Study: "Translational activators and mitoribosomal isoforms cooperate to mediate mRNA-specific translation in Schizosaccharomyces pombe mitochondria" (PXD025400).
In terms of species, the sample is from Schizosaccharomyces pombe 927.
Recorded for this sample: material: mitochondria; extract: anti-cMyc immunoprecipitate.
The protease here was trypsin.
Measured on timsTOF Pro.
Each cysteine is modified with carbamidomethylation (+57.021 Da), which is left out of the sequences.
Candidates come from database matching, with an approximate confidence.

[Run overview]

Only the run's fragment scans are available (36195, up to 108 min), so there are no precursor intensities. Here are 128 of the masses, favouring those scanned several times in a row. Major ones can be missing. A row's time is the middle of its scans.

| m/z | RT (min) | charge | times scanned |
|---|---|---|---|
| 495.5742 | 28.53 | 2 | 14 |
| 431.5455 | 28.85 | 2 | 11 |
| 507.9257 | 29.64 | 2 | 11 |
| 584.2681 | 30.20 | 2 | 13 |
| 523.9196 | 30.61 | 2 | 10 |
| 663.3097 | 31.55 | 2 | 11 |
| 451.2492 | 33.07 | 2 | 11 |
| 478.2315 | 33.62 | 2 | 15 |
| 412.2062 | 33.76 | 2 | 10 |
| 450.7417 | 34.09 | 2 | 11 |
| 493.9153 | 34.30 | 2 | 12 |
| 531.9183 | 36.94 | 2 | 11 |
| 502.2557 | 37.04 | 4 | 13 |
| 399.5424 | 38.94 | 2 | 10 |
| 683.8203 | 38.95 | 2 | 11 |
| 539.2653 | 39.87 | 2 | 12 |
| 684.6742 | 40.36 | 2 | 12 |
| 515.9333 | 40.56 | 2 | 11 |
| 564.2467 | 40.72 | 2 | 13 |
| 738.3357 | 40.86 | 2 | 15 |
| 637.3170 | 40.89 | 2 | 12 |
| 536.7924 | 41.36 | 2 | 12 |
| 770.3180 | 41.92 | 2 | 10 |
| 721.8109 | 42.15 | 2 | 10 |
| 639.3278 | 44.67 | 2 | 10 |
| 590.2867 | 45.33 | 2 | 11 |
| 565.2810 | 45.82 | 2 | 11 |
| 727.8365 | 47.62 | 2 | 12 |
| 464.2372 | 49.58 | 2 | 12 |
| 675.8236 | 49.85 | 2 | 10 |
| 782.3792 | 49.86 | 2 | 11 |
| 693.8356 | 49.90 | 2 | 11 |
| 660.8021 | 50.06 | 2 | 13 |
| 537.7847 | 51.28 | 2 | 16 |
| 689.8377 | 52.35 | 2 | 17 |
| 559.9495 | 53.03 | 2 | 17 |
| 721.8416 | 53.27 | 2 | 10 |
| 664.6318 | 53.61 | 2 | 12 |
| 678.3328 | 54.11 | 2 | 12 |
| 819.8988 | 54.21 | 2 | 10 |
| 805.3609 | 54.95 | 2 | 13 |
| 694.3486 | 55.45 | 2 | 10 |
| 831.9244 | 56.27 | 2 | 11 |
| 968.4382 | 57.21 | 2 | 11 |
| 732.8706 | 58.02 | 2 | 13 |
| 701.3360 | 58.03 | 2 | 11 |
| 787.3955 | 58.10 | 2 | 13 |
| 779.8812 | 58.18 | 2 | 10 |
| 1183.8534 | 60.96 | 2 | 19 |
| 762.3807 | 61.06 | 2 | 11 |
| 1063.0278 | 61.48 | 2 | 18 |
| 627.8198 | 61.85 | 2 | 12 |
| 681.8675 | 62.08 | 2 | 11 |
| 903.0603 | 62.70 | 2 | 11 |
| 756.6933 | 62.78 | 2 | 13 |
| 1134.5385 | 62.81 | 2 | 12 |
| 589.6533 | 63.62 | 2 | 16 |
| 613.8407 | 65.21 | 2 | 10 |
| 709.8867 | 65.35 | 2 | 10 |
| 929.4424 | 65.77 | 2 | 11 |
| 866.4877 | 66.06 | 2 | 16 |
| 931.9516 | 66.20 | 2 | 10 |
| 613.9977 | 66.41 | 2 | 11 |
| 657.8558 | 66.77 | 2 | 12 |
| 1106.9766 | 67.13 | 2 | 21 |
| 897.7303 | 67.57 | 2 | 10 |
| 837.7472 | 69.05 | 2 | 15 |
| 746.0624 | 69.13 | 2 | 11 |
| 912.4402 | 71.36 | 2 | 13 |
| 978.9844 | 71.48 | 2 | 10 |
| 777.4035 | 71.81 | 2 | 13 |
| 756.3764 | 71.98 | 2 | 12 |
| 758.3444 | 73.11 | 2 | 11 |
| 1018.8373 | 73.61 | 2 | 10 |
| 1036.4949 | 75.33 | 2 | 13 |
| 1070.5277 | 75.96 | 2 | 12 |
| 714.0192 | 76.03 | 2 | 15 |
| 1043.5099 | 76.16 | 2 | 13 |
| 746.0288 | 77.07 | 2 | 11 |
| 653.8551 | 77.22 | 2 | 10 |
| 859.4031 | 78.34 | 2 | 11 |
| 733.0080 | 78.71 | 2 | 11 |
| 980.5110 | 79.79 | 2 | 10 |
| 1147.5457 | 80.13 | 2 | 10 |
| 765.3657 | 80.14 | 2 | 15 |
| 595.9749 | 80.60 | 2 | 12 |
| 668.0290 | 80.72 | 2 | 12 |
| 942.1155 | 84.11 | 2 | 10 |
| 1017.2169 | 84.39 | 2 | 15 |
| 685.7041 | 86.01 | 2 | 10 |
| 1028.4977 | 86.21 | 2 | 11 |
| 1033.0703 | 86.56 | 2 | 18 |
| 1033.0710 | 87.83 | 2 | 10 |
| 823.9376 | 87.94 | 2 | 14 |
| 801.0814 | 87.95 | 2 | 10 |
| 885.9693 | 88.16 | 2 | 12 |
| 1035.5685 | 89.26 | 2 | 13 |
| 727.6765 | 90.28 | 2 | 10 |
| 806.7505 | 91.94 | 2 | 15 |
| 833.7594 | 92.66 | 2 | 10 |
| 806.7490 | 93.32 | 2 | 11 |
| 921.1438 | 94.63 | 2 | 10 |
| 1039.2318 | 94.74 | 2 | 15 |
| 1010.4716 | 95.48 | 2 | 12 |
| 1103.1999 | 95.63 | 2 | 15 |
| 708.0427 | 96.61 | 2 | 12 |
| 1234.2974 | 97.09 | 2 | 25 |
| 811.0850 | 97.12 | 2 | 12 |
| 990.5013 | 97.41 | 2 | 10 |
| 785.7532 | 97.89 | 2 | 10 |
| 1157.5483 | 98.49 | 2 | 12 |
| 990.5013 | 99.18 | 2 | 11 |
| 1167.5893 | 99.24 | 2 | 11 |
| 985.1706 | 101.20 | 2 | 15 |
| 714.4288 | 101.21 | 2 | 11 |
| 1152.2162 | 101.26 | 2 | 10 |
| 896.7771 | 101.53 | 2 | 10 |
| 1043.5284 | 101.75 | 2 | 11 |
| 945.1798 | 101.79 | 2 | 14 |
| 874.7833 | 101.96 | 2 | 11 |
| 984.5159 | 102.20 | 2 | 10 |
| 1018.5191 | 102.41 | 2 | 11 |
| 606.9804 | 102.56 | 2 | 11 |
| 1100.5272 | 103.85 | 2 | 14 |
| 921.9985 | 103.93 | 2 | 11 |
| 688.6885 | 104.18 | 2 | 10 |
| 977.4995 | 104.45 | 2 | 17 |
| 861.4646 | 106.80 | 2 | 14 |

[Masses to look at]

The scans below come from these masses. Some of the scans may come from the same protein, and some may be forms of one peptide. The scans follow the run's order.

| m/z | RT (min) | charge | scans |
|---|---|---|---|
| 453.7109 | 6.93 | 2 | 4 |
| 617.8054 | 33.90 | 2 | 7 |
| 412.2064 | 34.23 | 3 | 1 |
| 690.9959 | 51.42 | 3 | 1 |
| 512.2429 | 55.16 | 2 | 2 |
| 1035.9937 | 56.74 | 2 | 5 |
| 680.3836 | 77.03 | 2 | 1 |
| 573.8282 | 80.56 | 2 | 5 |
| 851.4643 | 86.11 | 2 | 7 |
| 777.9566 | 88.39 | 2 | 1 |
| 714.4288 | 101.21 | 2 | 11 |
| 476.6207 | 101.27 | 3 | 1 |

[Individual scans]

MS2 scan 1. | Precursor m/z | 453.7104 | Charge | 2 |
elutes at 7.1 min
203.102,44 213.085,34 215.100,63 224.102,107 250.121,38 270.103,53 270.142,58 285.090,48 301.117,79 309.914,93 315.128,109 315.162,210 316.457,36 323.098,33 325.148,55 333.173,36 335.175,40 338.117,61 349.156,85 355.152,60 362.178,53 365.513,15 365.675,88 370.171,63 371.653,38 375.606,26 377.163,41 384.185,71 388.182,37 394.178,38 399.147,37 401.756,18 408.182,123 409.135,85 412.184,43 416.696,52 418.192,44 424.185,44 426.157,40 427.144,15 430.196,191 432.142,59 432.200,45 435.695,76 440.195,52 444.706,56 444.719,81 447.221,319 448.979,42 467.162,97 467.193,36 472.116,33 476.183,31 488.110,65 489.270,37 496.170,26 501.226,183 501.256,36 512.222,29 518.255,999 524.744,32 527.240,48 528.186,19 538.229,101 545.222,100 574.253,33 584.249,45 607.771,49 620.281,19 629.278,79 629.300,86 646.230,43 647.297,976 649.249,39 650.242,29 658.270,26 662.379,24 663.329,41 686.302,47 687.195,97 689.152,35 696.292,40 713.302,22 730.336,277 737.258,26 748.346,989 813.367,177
Matched peaks: 333.173 (y3+), 447.221 (y4+), 518.255 (y5+), 647.297 (y6+), 748.346 (y7+), 574.253 (b6+), 315.162 (y3-H2O+), 430.196 (y4-NH3+), 501.226 (y5-NH3+), 629.300 (y6-H2O+), 730.336 (y7-H2O+), 365.675 (y7-H2O++), 444.706 (precursor-H2O++), 203.102 (internal TT), 315.128 (internal EAN)
Suggested sequence: GTTEANEGK (0.99)

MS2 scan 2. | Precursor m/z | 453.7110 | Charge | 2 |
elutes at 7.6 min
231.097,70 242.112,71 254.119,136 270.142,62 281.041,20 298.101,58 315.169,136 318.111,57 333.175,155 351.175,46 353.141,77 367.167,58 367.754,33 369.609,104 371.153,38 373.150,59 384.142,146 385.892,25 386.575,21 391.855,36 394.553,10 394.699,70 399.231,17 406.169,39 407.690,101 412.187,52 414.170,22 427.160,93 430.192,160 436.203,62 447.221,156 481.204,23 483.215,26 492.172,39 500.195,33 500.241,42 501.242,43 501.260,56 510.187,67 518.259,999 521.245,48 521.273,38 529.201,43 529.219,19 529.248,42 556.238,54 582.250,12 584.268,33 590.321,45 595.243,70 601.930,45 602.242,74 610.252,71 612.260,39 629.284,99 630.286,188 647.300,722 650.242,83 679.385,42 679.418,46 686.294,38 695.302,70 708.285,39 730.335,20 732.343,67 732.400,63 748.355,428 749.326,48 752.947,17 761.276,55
Same precursor as scan 1 and at about the same time. Recurring here: that scan's y3+, y4+, y5+, y6+ and y7+.
Matched peaks: 333.175 (y3+), 447.221 (y4+), 518.259 (y5+), 647.300 (y6+), 748.355 (y7+), 315.169 (y3-H2O+), 430.192 (y4-NH3+), 500.241 (y5-H2O+), 629.284 (y6-H2O+), 730.335 (y7-H2O+), 242.112 (b3-H2O+), 371.153 (b4-H2O+), 556.238 (b6-H2O+), 231.097 (internal TE)
Suggested sequence: GTTEANEGK (0.99)

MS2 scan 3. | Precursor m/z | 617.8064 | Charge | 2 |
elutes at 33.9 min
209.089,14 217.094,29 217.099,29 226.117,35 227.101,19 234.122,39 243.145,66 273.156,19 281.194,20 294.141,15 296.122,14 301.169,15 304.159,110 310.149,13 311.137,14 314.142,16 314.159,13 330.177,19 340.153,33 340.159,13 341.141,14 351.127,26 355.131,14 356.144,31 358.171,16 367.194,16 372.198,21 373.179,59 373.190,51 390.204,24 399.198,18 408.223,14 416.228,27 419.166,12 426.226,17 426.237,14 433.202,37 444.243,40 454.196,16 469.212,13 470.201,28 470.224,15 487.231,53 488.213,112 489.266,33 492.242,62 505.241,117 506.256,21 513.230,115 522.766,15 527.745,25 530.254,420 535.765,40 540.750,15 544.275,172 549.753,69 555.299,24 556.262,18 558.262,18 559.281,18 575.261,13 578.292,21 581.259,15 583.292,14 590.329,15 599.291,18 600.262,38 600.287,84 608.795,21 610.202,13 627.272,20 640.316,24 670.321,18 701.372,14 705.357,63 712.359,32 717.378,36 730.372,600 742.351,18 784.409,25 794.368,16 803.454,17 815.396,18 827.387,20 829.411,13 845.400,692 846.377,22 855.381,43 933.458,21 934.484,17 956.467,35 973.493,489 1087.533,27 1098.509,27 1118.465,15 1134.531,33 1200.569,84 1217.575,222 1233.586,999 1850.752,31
Matched peaks: 304.159 (y2+), 433.202 (y3+), 530.254 (y4+), 730.372 (y6+), 845.400 (y7+), 973.493 (y8+), 1087.533 (y9+), 544.275 (y9++), 505.241 (b4+), 705.357 (b6+), 513.230 (y4-NH3+), 600.262 (y5-NH3+), 712.359 (y6-H2O+), 827.387 (y7-H2O+), 956.467 (y8-NH3+), 535.765 (y9-NH3++), 372.198 (b3-H2O+), 373.190 (b3-NH3+), 487.231 (b4-H2O+), 488.213 (b4-NH3+), 784.409 (b7-H2O+), 234.122 (a2+), 608.795 (precursor-H2O++), 227.101 (internal PE), 243.145 (internal NK), 356.144 (internal PEE), 358.171 (internal NKD), 444.243 (internal KDLS)
Suggested sequence: FNKDLSPEER (0.99)

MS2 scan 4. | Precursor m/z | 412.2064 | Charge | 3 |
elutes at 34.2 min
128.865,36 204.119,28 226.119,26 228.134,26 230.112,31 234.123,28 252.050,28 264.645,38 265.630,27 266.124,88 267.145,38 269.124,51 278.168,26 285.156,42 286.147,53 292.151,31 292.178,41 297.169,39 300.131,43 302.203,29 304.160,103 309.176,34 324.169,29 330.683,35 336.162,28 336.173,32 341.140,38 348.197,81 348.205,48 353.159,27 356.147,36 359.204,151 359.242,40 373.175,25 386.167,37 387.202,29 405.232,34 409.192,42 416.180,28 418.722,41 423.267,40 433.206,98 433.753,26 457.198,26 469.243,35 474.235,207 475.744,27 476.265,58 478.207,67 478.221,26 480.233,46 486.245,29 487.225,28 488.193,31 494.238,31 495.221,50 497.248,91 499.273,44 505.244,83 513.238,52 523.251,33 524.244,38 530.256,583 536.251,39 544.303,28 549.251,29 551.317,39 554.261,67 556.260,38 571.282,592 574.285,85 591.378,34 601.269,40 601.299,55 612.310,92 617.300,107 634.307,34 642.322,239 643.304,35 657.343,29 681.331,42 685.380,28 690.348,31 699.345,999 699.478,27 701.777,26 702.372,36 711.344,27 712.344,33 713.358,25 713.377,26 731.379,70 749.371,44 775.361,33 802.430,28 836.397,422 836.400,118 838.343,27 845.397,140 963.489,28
The same neutral mass as scan 3, in a different charge state and at about the same time. Shared peaks include scan 3's b4+, y2+, y3+, y4+ and y7+.
Matched peaks: 304.160 (y2+), 433.206 (y3+), 530.256 (y4+), 265.630 (y4++), 617.300 (y5+), 845.397 (y7+), 505.244 (b4+), 286.147 (y2-H2O+), 416.180 (y3-NH3+), 513.238 (y4-NH3+), 713.358 (y6-NH3+), 487.225 (b4-H2O+), 601.299 (b5-NH3+), 234.123 (a2+)
Suggested sequence: FNKDLSPEER (0.99)

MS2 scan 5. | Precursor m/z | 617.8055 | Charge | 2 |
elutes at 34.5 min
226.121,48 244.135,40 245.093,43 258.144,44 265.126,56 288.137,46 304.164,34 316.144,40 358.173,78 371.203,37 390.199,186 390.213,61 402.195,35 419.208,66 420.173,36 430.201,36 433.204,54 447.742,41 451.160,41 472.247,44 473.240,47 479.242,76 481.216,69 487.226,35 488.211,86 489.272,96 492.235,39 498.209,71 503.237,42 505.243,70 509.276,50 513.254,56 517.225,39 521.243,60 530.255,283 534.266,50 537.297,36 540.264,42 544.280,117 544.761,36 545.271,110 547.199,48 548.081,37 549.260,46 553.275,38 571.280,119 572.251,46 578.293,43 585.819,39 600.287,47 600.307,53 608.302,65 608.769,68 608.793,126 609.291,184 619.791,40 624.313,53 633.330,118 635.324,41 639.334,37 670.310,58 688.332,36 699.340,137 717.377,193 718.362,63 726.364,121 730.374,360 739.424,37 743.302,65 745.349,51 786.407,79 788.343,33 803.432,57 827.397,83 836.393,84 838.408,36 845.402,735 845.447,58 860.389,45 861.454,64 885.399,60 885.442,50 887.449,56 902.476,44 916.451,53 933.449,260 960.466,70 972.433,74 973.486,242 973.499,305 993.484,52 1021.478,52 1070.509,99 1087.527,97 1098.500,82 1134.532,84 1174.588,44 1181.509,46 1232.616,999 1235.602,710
The same neutral mass as scan 4, in a different charge state and at about the same time. Shared peaks include scan 4's b4+, y2+, y3+, y4+ and y7+.
Matched peaks: 304.164 (y2+), 433.204 (y3+), 530.255 (y4+), 730.374 (y6+), 845.402 (y7+), 973.499 (y8+), 1087.527 (y9+), 544.280 (y9++), 390.213 (b3+), 505.243 (b4+), 827.397 (y7-H2O+), 1070.509 (y9-NH3+), 245.093 (b2-NH3+), 487.226 (b4-H2O+), 488.211 (b4-NH3+), 600.307 (b5-H2O+), 688.332 (b6-NH3+), 608.793 (precursor-H2O++), 609.291 (precursor-NH3++), 358.173 (internal NKD)
Suggested sequence: FNKDLSPEER (0.99)

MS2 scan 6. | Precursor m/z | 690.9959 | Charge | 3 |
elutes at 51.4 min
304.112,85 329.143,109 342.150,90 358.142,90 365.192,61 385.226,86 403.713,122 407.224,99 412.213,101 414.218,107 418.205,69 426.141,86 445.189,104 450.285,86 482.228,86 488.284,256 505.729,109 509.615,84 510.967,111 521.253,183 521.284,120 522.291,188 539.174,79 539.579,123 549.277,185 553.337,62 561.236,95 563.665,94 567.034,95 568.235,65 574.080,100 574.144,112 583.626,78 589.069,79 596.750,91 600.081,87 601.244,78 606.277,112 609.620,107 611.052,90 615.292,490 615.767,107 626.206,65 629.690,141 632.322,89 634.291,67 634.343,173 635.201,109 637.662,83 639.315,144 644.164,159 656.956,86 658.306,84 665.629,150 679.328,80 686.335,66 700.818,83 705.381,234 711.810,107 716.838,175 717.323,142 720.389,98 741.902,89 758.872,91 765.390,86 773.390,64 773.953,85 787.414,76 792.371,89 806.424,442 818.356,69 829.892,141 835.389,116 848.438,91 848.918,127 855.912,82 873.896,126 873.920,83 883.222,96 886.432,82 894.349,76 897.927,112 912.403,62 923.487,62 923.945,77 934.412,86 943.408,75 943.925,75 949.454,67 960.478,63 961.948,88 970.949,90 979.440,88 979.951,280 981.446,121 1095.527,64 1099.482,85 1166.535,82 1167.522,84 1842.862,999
Matched peaks: 521.253 (y5+), 634.343 (y6+), 705.381 (y7+), 806.424 (y8+), 403.713 (y8++), 1166.535 (y11+), 829.892 (y15++), 1842.862 (y17+), 979.440 (y18++), 970.949 (y18-NH3++), 304.112 (internal DTS), 329.143 (internal QAE), 365.192 (internal NIH), 549.277 (internal PSNIH)
Suggested sequence: IDPSNIHQAECTAIDTSAK (0.90)

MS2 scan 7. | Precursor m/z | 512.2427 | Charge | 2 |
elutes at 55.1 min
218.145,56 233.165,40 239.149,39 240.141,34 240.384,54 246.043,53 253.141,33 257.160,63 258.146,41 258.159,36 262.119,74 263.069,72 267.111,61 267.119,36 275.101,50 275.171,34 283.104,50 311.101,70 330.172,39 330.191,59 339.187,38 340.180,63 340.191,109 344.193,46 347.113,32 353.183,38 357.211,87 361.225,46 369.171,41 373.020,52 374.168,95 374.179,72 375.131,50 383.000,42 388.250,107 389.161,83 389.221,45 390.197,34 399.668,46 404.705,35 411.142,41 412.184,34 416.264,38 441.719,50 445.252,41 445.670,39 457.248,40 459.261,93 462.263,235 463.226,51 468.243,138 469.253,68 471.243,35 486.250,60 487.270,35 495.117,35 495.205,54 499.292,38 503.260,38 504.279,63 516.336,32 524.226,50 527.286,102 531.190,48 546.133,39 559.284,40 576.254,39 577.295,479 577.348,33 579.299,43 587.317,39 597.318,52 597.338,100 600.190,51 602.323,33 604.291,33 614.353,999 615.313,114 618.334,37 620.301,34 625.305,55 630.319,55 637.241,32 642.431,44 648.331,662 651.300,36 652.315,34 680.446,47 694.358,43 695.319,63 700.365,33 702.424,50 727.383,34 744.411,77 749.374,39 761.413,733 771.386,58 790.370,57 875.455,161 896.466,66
Matched peaks: 275.171 (y2+), 388.250 (y3+), 614.353 (y5+), 761.413 (y6+), 263.069 (b2+), 257.160 (y2-H2O+), 258.146 (y2-NH3+), 499.292 (y4-H2O+), 597.318 (y5-NH3+), 374.168 (internal FPE), 468.243 (internal PELQ)
Suggested sequence: DM[+15.9949]FPELQK (0.98)

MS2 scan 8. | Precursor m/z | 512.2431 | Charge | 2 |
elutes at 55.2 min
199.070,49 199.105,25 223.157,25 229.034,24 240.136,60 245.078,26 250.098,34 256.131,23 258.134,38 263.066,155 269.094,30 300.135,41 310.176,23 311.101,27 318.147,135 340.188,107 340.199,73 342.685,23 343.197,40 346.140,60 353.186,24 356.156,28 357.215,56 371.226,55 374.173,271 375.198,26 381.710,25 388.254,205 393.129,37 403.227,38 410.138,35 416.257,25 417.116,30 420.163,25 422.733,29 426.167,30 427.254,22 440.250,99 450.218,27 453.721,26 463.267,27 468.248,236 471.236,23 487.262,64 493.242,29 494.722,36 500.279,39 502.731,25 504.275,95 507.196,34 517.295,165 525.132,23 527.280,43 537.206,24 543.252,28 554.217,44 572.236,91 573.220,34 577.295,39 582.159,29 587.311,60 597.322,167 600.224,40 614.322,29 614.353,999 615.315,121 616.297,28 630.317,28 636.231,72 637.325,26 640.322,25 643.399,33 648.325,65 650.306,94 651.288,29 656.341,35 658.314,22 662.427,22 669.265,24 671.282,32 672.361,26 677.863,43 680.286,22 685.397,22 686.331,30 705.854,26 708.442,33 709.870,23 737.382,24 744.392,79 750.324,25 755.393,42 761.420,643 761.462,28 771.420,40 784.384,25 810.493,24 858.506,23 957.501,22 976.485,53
The same precursor as scan 7 and at about the same time. Shared peaks include that scan's b2+, y3+, y5+ and y6+.
Matched peaks: 388.254 (y3+), 517.295 (y4+), 614.353 (y5+), 761.420 (y6+), 263.066 (b2+), 410.138 (b3+), 507.196 (b4+), 636.231 (b5+), 371.226 (y3-NH3+), 500.279 (y4-NH3+), 597.322 (y5-NH3+), 744.392 (y6-NH3+), 199.070 (b2-CH4SO+), 346.140 (b3-CH4SO+), 572.236 (b5-CH4SO+), 340.188 (internal PEL), 374.173 (internal FPE)
Suggested sequence: DM[+15.9949]FPELQK (0.98)

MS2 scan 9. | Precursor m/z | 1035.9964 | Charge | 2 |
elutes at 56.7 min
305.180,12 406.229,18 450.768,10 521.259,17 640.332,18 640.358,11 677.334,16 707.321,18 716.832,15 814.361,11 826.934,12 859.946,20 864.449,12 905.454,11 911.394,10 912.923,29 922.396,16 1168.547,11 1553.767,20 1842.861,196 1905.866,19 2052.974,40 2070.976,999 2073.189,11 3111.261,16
Matched peaks: 305.180 (y3+), 406.229 (y4+), 521.259 (y5+), 1842.861 (y17+), 640.332 (b6+), 905.454 (b8+), 707.321 (y13-H2O++), 912.923 (y17-H2O++), 2070.976 (precursor+), 677.334 (internal PSNIHQ)
Suggested sequence: IDPSNIHQAECTAIDTSAK (0.90)

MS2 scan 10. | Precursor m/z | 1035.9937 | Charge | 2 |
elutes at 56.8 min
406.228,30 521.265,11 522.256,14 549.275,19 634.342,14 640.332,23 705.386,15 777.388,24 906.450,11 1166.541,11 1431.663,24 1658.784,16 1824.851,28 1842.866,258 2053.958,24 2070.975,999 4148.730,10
Same precursor as scan 9 and at about the same time. Recurring here: that scan's b6+, y4+, y5+ and y17+.
Matched peaks: 406.228 (y4+), 521.265 (y5+), 634.342 (y6+), 705.386 (y7+), 1166.541 (y11+), 1431.663 (y13+), 1658.784 (y15+), 1842.866 (y17+), 640.332 (b6+), 777.388 (b7+), 1824.851 (y17-H2O+), 2070.975 (precursor+)
Suggested sequence: IDPSNIHQAECTAIDTSAK (0.99)

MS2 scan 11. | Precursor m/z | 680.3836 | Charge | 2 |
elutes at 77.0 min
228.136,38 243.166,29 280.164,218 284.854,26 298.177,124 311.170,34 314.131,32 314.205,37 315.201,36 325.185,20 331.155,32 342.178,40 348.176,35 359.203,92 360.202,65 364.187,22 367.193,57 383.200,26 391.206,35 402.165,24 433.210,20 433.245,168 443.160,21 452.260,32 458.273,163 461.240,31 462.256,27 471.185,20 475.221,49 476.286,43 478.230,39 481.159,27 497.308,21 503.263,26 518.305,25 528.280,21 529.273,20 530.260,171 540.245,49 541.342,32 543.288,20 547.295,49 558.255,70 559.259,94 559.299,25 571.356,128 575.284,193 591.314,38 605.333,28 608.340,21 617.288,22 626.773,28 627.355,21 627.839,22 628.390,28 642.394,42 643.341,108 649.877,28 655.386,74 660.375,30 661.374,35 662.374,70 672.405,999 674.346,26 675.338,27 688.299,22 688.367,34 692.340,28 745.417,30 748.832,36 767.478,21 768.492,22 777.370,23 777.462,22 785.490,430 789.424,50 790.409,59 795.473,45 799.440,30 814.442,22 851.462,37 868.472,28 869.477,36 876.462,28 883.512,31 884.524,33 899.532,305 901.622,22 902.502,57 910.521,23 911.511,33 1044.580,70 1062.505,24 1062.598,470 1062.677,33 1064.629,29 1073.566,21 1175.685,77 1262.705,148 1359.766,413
Matched peaks: 359.203 (y3+), 458.273 (y4+), 571.356 (y5+), 672.405 (y6+), 785.490 (y7+), 899.532 (y8+), 1062.598 (y9+), 1175.685 (y10+), 1262.705 (y11+), 298.177 (b3+), 461.240 (b4+), 575.284 (b5+), 688.367 (b6+), 789.424 (b7+), 902.502 (b8+), 342.178 (y3-NH3+), 655.386 (y6-NH3+), 767.478 (y7-H2O+), 1044.580 (y9-H2O+), 280.164 (b3-H2O+), 558.255 (b5-NH3+), 433.245 (a4+), 660.375 (a6+), 1359.766 (precursor+), 228.136 (internal NI), 364.187 (internal SLY), 478.230 (internal SLYN)
Suggested sequence: PSLYNITLVSPR (0.99)

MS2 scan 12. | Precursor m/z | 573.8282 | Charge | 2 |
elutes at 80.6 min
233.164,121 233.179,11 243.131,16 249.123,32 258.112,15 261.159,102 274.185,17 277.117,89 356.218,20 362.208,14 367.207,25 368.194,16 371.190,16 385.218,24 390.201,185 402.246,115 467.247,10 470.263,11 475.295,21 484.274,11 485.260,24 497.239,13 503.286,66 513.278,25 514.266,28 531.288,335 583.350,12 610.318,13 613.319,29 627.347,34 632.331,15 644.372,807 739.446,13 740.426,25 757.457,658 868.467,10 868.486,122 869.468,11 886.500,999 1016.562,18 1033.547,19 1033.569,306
Matched peaks: 274.185 (y2+), 402.246 (y3+), 531.288 (y4+), 644.372 (y5+), 757.457 (y6+), 886.500 (y7+), 1033.569 (y8+), 261.159 (b2+), 390.201 (b3+), 503.286 (b4+), 385.218 (y3-NH3+), 513.278 (y4-H2O+), 514.266 (y4-NH3+), 627.347 (y5-NH3+), 739.446 (y6-H2O+), 740.426 (y6-NH3+), 868.486 (y7-H2O+), 869.468 (y7-NH3+), 233.164 (a2+), 362.208 (a3+), 475.295 (a4+), 249.123 (internal FE-CO), 277.117 (internal FE), 356.218 (internal EIL), 371.190 (internal LEQ), 470.263 (internal LEQV), 484.274 (internal ILEQ), 485.260 (internal EILE)
Suggested sequence: IFEILEQVR (0.99)

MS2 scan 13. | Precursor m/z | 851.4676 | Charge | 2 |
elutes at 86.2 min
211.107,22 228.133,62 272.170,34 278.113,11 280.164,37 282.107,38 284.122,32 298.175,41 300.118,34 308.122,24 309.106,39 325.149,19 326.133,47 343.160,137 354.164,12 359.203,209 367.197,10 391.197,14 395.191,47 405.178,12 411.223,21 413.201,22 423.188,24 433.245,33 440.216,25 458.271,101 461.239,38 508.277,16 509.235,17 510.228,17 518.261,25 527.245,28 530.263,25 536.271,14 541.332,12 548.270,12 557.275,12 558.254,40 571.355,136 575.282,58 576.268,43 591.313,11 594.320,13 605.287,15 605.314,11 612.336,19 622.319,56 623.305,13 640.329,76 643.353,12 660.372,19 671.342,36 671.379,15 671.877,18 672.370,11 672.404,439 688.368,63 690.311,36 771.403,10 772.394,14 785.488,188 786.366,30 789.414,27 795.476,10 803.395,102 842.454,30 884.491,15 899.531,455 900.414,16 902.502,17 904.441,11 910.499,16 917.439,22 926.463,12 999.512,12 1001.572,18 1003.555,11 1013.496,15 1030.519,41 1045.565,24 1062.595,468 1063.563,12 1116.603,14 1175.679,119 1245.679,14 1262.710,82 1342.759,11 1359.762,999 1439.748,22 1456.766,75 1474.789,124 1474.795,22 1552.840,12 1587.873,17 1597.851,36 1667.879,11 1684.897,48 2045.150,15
Relative to scan 11, this peptide measures about 342.17 Da heavier. The peaks in common include that scan's y4+, y5+, y6+, y7+, y8+, y9+, y10+ and y11+. Shifted by that mass: scan 11's b3+ to 640.329 (b6+ here), b4+ to 803.395 (b7+ here), b5+ to 917.439 (b8+ here), b6+ to 1030.519 (b9+ here).
Matched peaks: 272.170 (y2+), 359.203 (y3+), 458.271 (y4+), 571.355 (y5+), 672.404 (y6+), 785.488 (y7+), 899.531 (y8+), 1062.595 (y9+), 1175.679 (y10+), 1262.710 (y11+), 1359.762 (y12+), 1474.789 (y13+), 1587.873 (y14+), 228.133 (b2+), 343.160 (b3+), 440.216 (b4+), 527.245 (b5+), 640.329 (b6+), 803.395 (b7+), 917.439 (b8+), 1030.519 (b9+), 1045.565 (y9-NH3+), 1245.679 (y11-NH3+), 671.379 (y12-H2O++), 671.877 (y12-NH3++), 1456.766 (y13-H2O+), 211.107 (b2-NH3+), 325.149 (b3-H2O+), 326.133 (b3-NH3+), 423.188 (b4-NH3+), 509.235 (b5-H2O+), 622.319 (b6-H2O+), 623.305 (b6-NH3+), 786.366 (b7-NH3+), 900.414 (b8-NH3+), 1013.496 (b9-NH3+), 612.336 (a6+), 842.454 (precursor-H2O++), 278.113 (internal YN), 280.164 (internal PSL-H2O), 282.107 (internal DPS-H2O), 298.175 (internal PSL), 300.118 (internal DPS), 391.197 (internal LYN), 413.201 (internal LDPS), 461.239 (internal PSLY), 575.282 (internal PSLYN), 688.368 (internal PSLYNI)
Suggested sequence: NLDPSLYNITLVSPR (0.99)

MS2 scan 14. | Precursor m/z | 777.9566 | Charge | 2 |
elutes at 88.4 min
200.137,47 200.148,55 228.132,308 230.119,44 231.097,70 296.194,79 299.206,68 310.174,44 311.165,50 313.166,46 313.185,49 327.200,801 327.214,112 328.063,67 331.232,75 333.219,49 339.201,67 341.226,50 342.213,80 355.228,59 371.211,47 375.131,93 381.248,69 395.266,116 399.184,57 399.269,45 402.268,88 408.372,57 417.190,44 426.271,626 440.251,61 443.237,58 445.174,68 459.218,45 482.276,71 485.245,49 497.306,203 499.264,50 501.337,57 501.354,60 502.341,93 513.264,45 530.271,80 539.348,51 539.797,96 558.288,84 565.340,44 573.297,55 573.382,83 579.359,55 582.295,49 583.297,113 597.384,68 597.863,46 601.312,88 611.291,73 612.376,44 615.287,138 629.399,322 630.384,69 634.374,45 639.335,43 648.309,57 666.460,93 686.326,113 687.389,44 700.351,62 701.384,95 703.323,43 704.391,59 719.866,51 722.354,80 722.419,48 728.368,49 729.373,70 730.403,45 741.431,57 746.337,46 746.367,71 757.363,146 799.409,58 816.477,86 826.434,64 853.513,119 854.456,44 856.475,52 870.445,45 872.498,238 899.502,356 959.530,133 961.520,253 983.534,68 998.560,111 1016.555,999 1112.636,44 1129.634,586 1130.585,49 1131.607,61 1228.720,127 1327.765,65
Matched peaks: 331.232 (y3+), 402.268 (y4+), 501.337 (y5+), 629.399 (y7+), 872.498 (y9+), 959.530 (y10+), 1016.555 (y11+), 1129.634 (y12+), 1228.720 (y13+), 1327.765 (y14+), 228.132 (b2+), 327.200 (b3+), 426.271 (b4+), 539.348 (b5+), 983.534 (b10+), 612.376 (y7-NH3+), 998.560 (y11-H2O+), 310.174 (b3-NH3+), 579.359 (b6-NH3+), 722.419 (b8-H2O+), 200.137 (a2+), 299.206 (a3+), 313.185 (internal AVAA)
Suggested sequence: NIVVLGSGWGAVAAIK (0.99)

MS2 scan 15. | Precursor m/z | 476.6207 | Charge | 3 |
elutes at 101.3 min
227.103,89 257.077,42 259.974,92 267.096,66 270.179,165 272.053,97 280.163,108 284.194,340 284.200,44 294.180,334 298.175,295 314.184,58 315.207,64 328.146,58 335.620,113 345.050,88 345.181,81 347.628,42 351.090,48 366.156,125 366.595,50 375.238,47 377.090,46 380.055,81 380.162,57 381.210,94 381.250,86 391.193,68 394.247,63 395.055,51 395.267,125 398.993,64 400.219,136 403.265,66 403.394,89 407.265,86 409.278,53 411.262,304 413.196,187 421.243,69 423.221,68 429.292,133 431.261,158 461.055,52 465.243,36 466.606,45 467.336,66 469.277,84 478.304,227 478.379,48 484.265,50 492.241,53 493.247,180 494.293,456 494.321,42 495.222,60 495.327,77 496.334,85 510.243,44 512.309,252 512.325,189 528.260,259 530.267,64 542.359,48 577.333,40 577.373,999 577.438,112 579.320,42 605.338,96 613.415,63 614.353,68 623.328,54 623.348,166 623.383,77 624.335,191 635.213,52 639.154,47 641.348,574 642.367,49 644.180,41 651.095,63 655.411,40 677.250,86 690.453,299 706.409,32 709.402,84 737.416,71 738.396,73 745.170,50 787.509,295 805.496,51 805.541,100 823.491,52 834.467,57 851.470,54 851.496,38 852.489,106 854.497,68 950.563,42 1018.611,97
Matched peaks: 294.180 (y2+), 407.265 (y3+), 478.304 (y4+), 577.373 (y5+), 690.453 (y6+), 787.509 (y7+), 298.175 (b3+), 411.262 (b4+), 512.309 (b5+), 641.348 (b6+), 738.396 (b7+), 851.496 (b8+), 950.563 (b9+), 280.163 (b3-H2O+), 494.293 (b5-H2O+), 623.348 (b6-H2O+), 270.179 (a3+), 823.491 (a8+), 227.103 (internal EP), 284.200 (internal IVA), 381.250 (internal PIVA)
Suggested sequence: LPSITEPIVALFK (0.95)

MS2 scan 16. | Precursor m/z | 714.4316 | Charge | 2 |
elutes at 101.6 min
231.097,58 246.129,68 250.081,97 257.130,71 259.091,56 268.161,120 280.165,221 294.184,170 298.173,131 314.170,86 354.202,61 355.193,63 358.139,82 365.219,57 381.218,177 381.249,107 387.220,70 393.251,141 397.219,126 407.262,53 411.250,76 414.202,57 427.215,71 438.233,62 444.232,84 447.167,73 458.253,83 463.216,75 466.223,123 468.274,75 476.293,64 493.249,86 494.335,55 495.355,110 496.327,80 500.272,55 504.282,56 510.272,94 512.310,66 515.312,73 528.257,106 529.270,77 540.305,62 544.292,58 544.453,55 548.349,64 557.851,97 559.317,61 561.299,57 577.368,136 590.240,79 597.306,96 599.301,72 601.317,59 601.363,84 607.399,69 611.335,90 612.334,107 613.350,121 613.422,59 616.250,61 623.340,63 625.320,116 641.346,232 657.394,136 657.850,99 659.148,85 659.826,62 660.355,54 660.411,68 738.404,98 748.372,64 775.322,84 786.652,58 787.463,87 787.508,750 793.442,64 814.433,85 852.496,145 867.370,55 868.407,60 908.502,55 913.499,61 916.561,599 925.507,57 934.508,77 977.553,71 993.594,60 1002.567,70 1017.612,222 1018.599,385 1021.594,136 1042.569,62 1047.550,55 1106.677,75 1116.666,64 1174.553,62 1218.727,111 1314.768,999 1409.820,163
Same neutral mass as scan 15, at another charge and at about the same time. The peaks in common include that scan's b3+, b5+, b6+, b7+, y2+, y3+, y5+ and y7+.
Matched peaks: 294.184 (y2+), 407.262 (y3+), 577.368 (y5+), 787.508 (y7+), 916.561 (y8+), 1017.612 (y9+), 1314.768 (y12+), 298.173 (b3+), 512.310 (b5+), 641.346 (b6+), 738.404 (b7+), 1021.594 (b10+), 280.165 (b3-H2O+), 393.251 (b4-H2O+), 623.340 (b6-H2O+), 1116.666 (b11-H2O+), 993.594 (a10+), 381.249 (internal PIVA), 494.335 (internal PIVAL), 625.320 (internal PSITEP)
Suggested sequence: LPSITEPIVALFK (0.99)

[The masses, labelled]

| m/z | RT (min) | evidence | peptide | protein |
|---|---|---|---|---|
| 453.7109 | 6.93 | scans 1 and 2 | GTTEANEGK | SPBC947.15c |
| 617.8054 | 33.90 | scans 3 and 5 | FNKDLSPEER | SPBC947.15c |
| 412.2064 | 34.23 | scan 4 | FNKDLSPEER | SPBC947.15c |
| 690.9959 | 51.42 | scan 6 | IDPSNIHQAECTAIDTSAK | SPBC947.15c |
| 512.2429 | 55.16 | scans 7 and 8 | DM[+15.9949]FPELQK | SPBC947.15c |
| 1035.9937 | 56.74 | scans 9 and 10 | IDPSNIHQAECTAIDTSAK | SPBC947.15c |
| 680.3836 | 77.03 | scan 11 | PSLYNITLVSPR | SPBC947.15c |
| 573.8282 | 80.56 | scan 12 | IFEILEQVR | SPBC947.15c |
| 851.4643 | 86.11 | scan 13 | NLDPSLYNITLVSPR | SPBC947.15c |
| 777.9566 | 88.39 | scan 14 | NIVVLGSGWGAVAAIK | SPBC947.15c |
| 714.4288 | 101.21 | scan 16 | LPSITEPIVALFK | SPBC947.15c |
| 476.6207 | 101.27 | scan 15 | LPSITEPIVALFK | SPBC947.15c |

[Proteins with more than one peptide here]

- Scans 1, 2, 3, 4, 5, 6, 7, 8, 9, 10, 11, 12, 13, 14, 15 and 16: 9 peptides of Probable NADH-ubiquinone oxidoreductase C947.15c, mitochondrial (SPBC947.15c, O43090). These scans cover residues 92-122, 141-153, 156-174, 180-188, 233-251 and 283-290 of its 551 residues.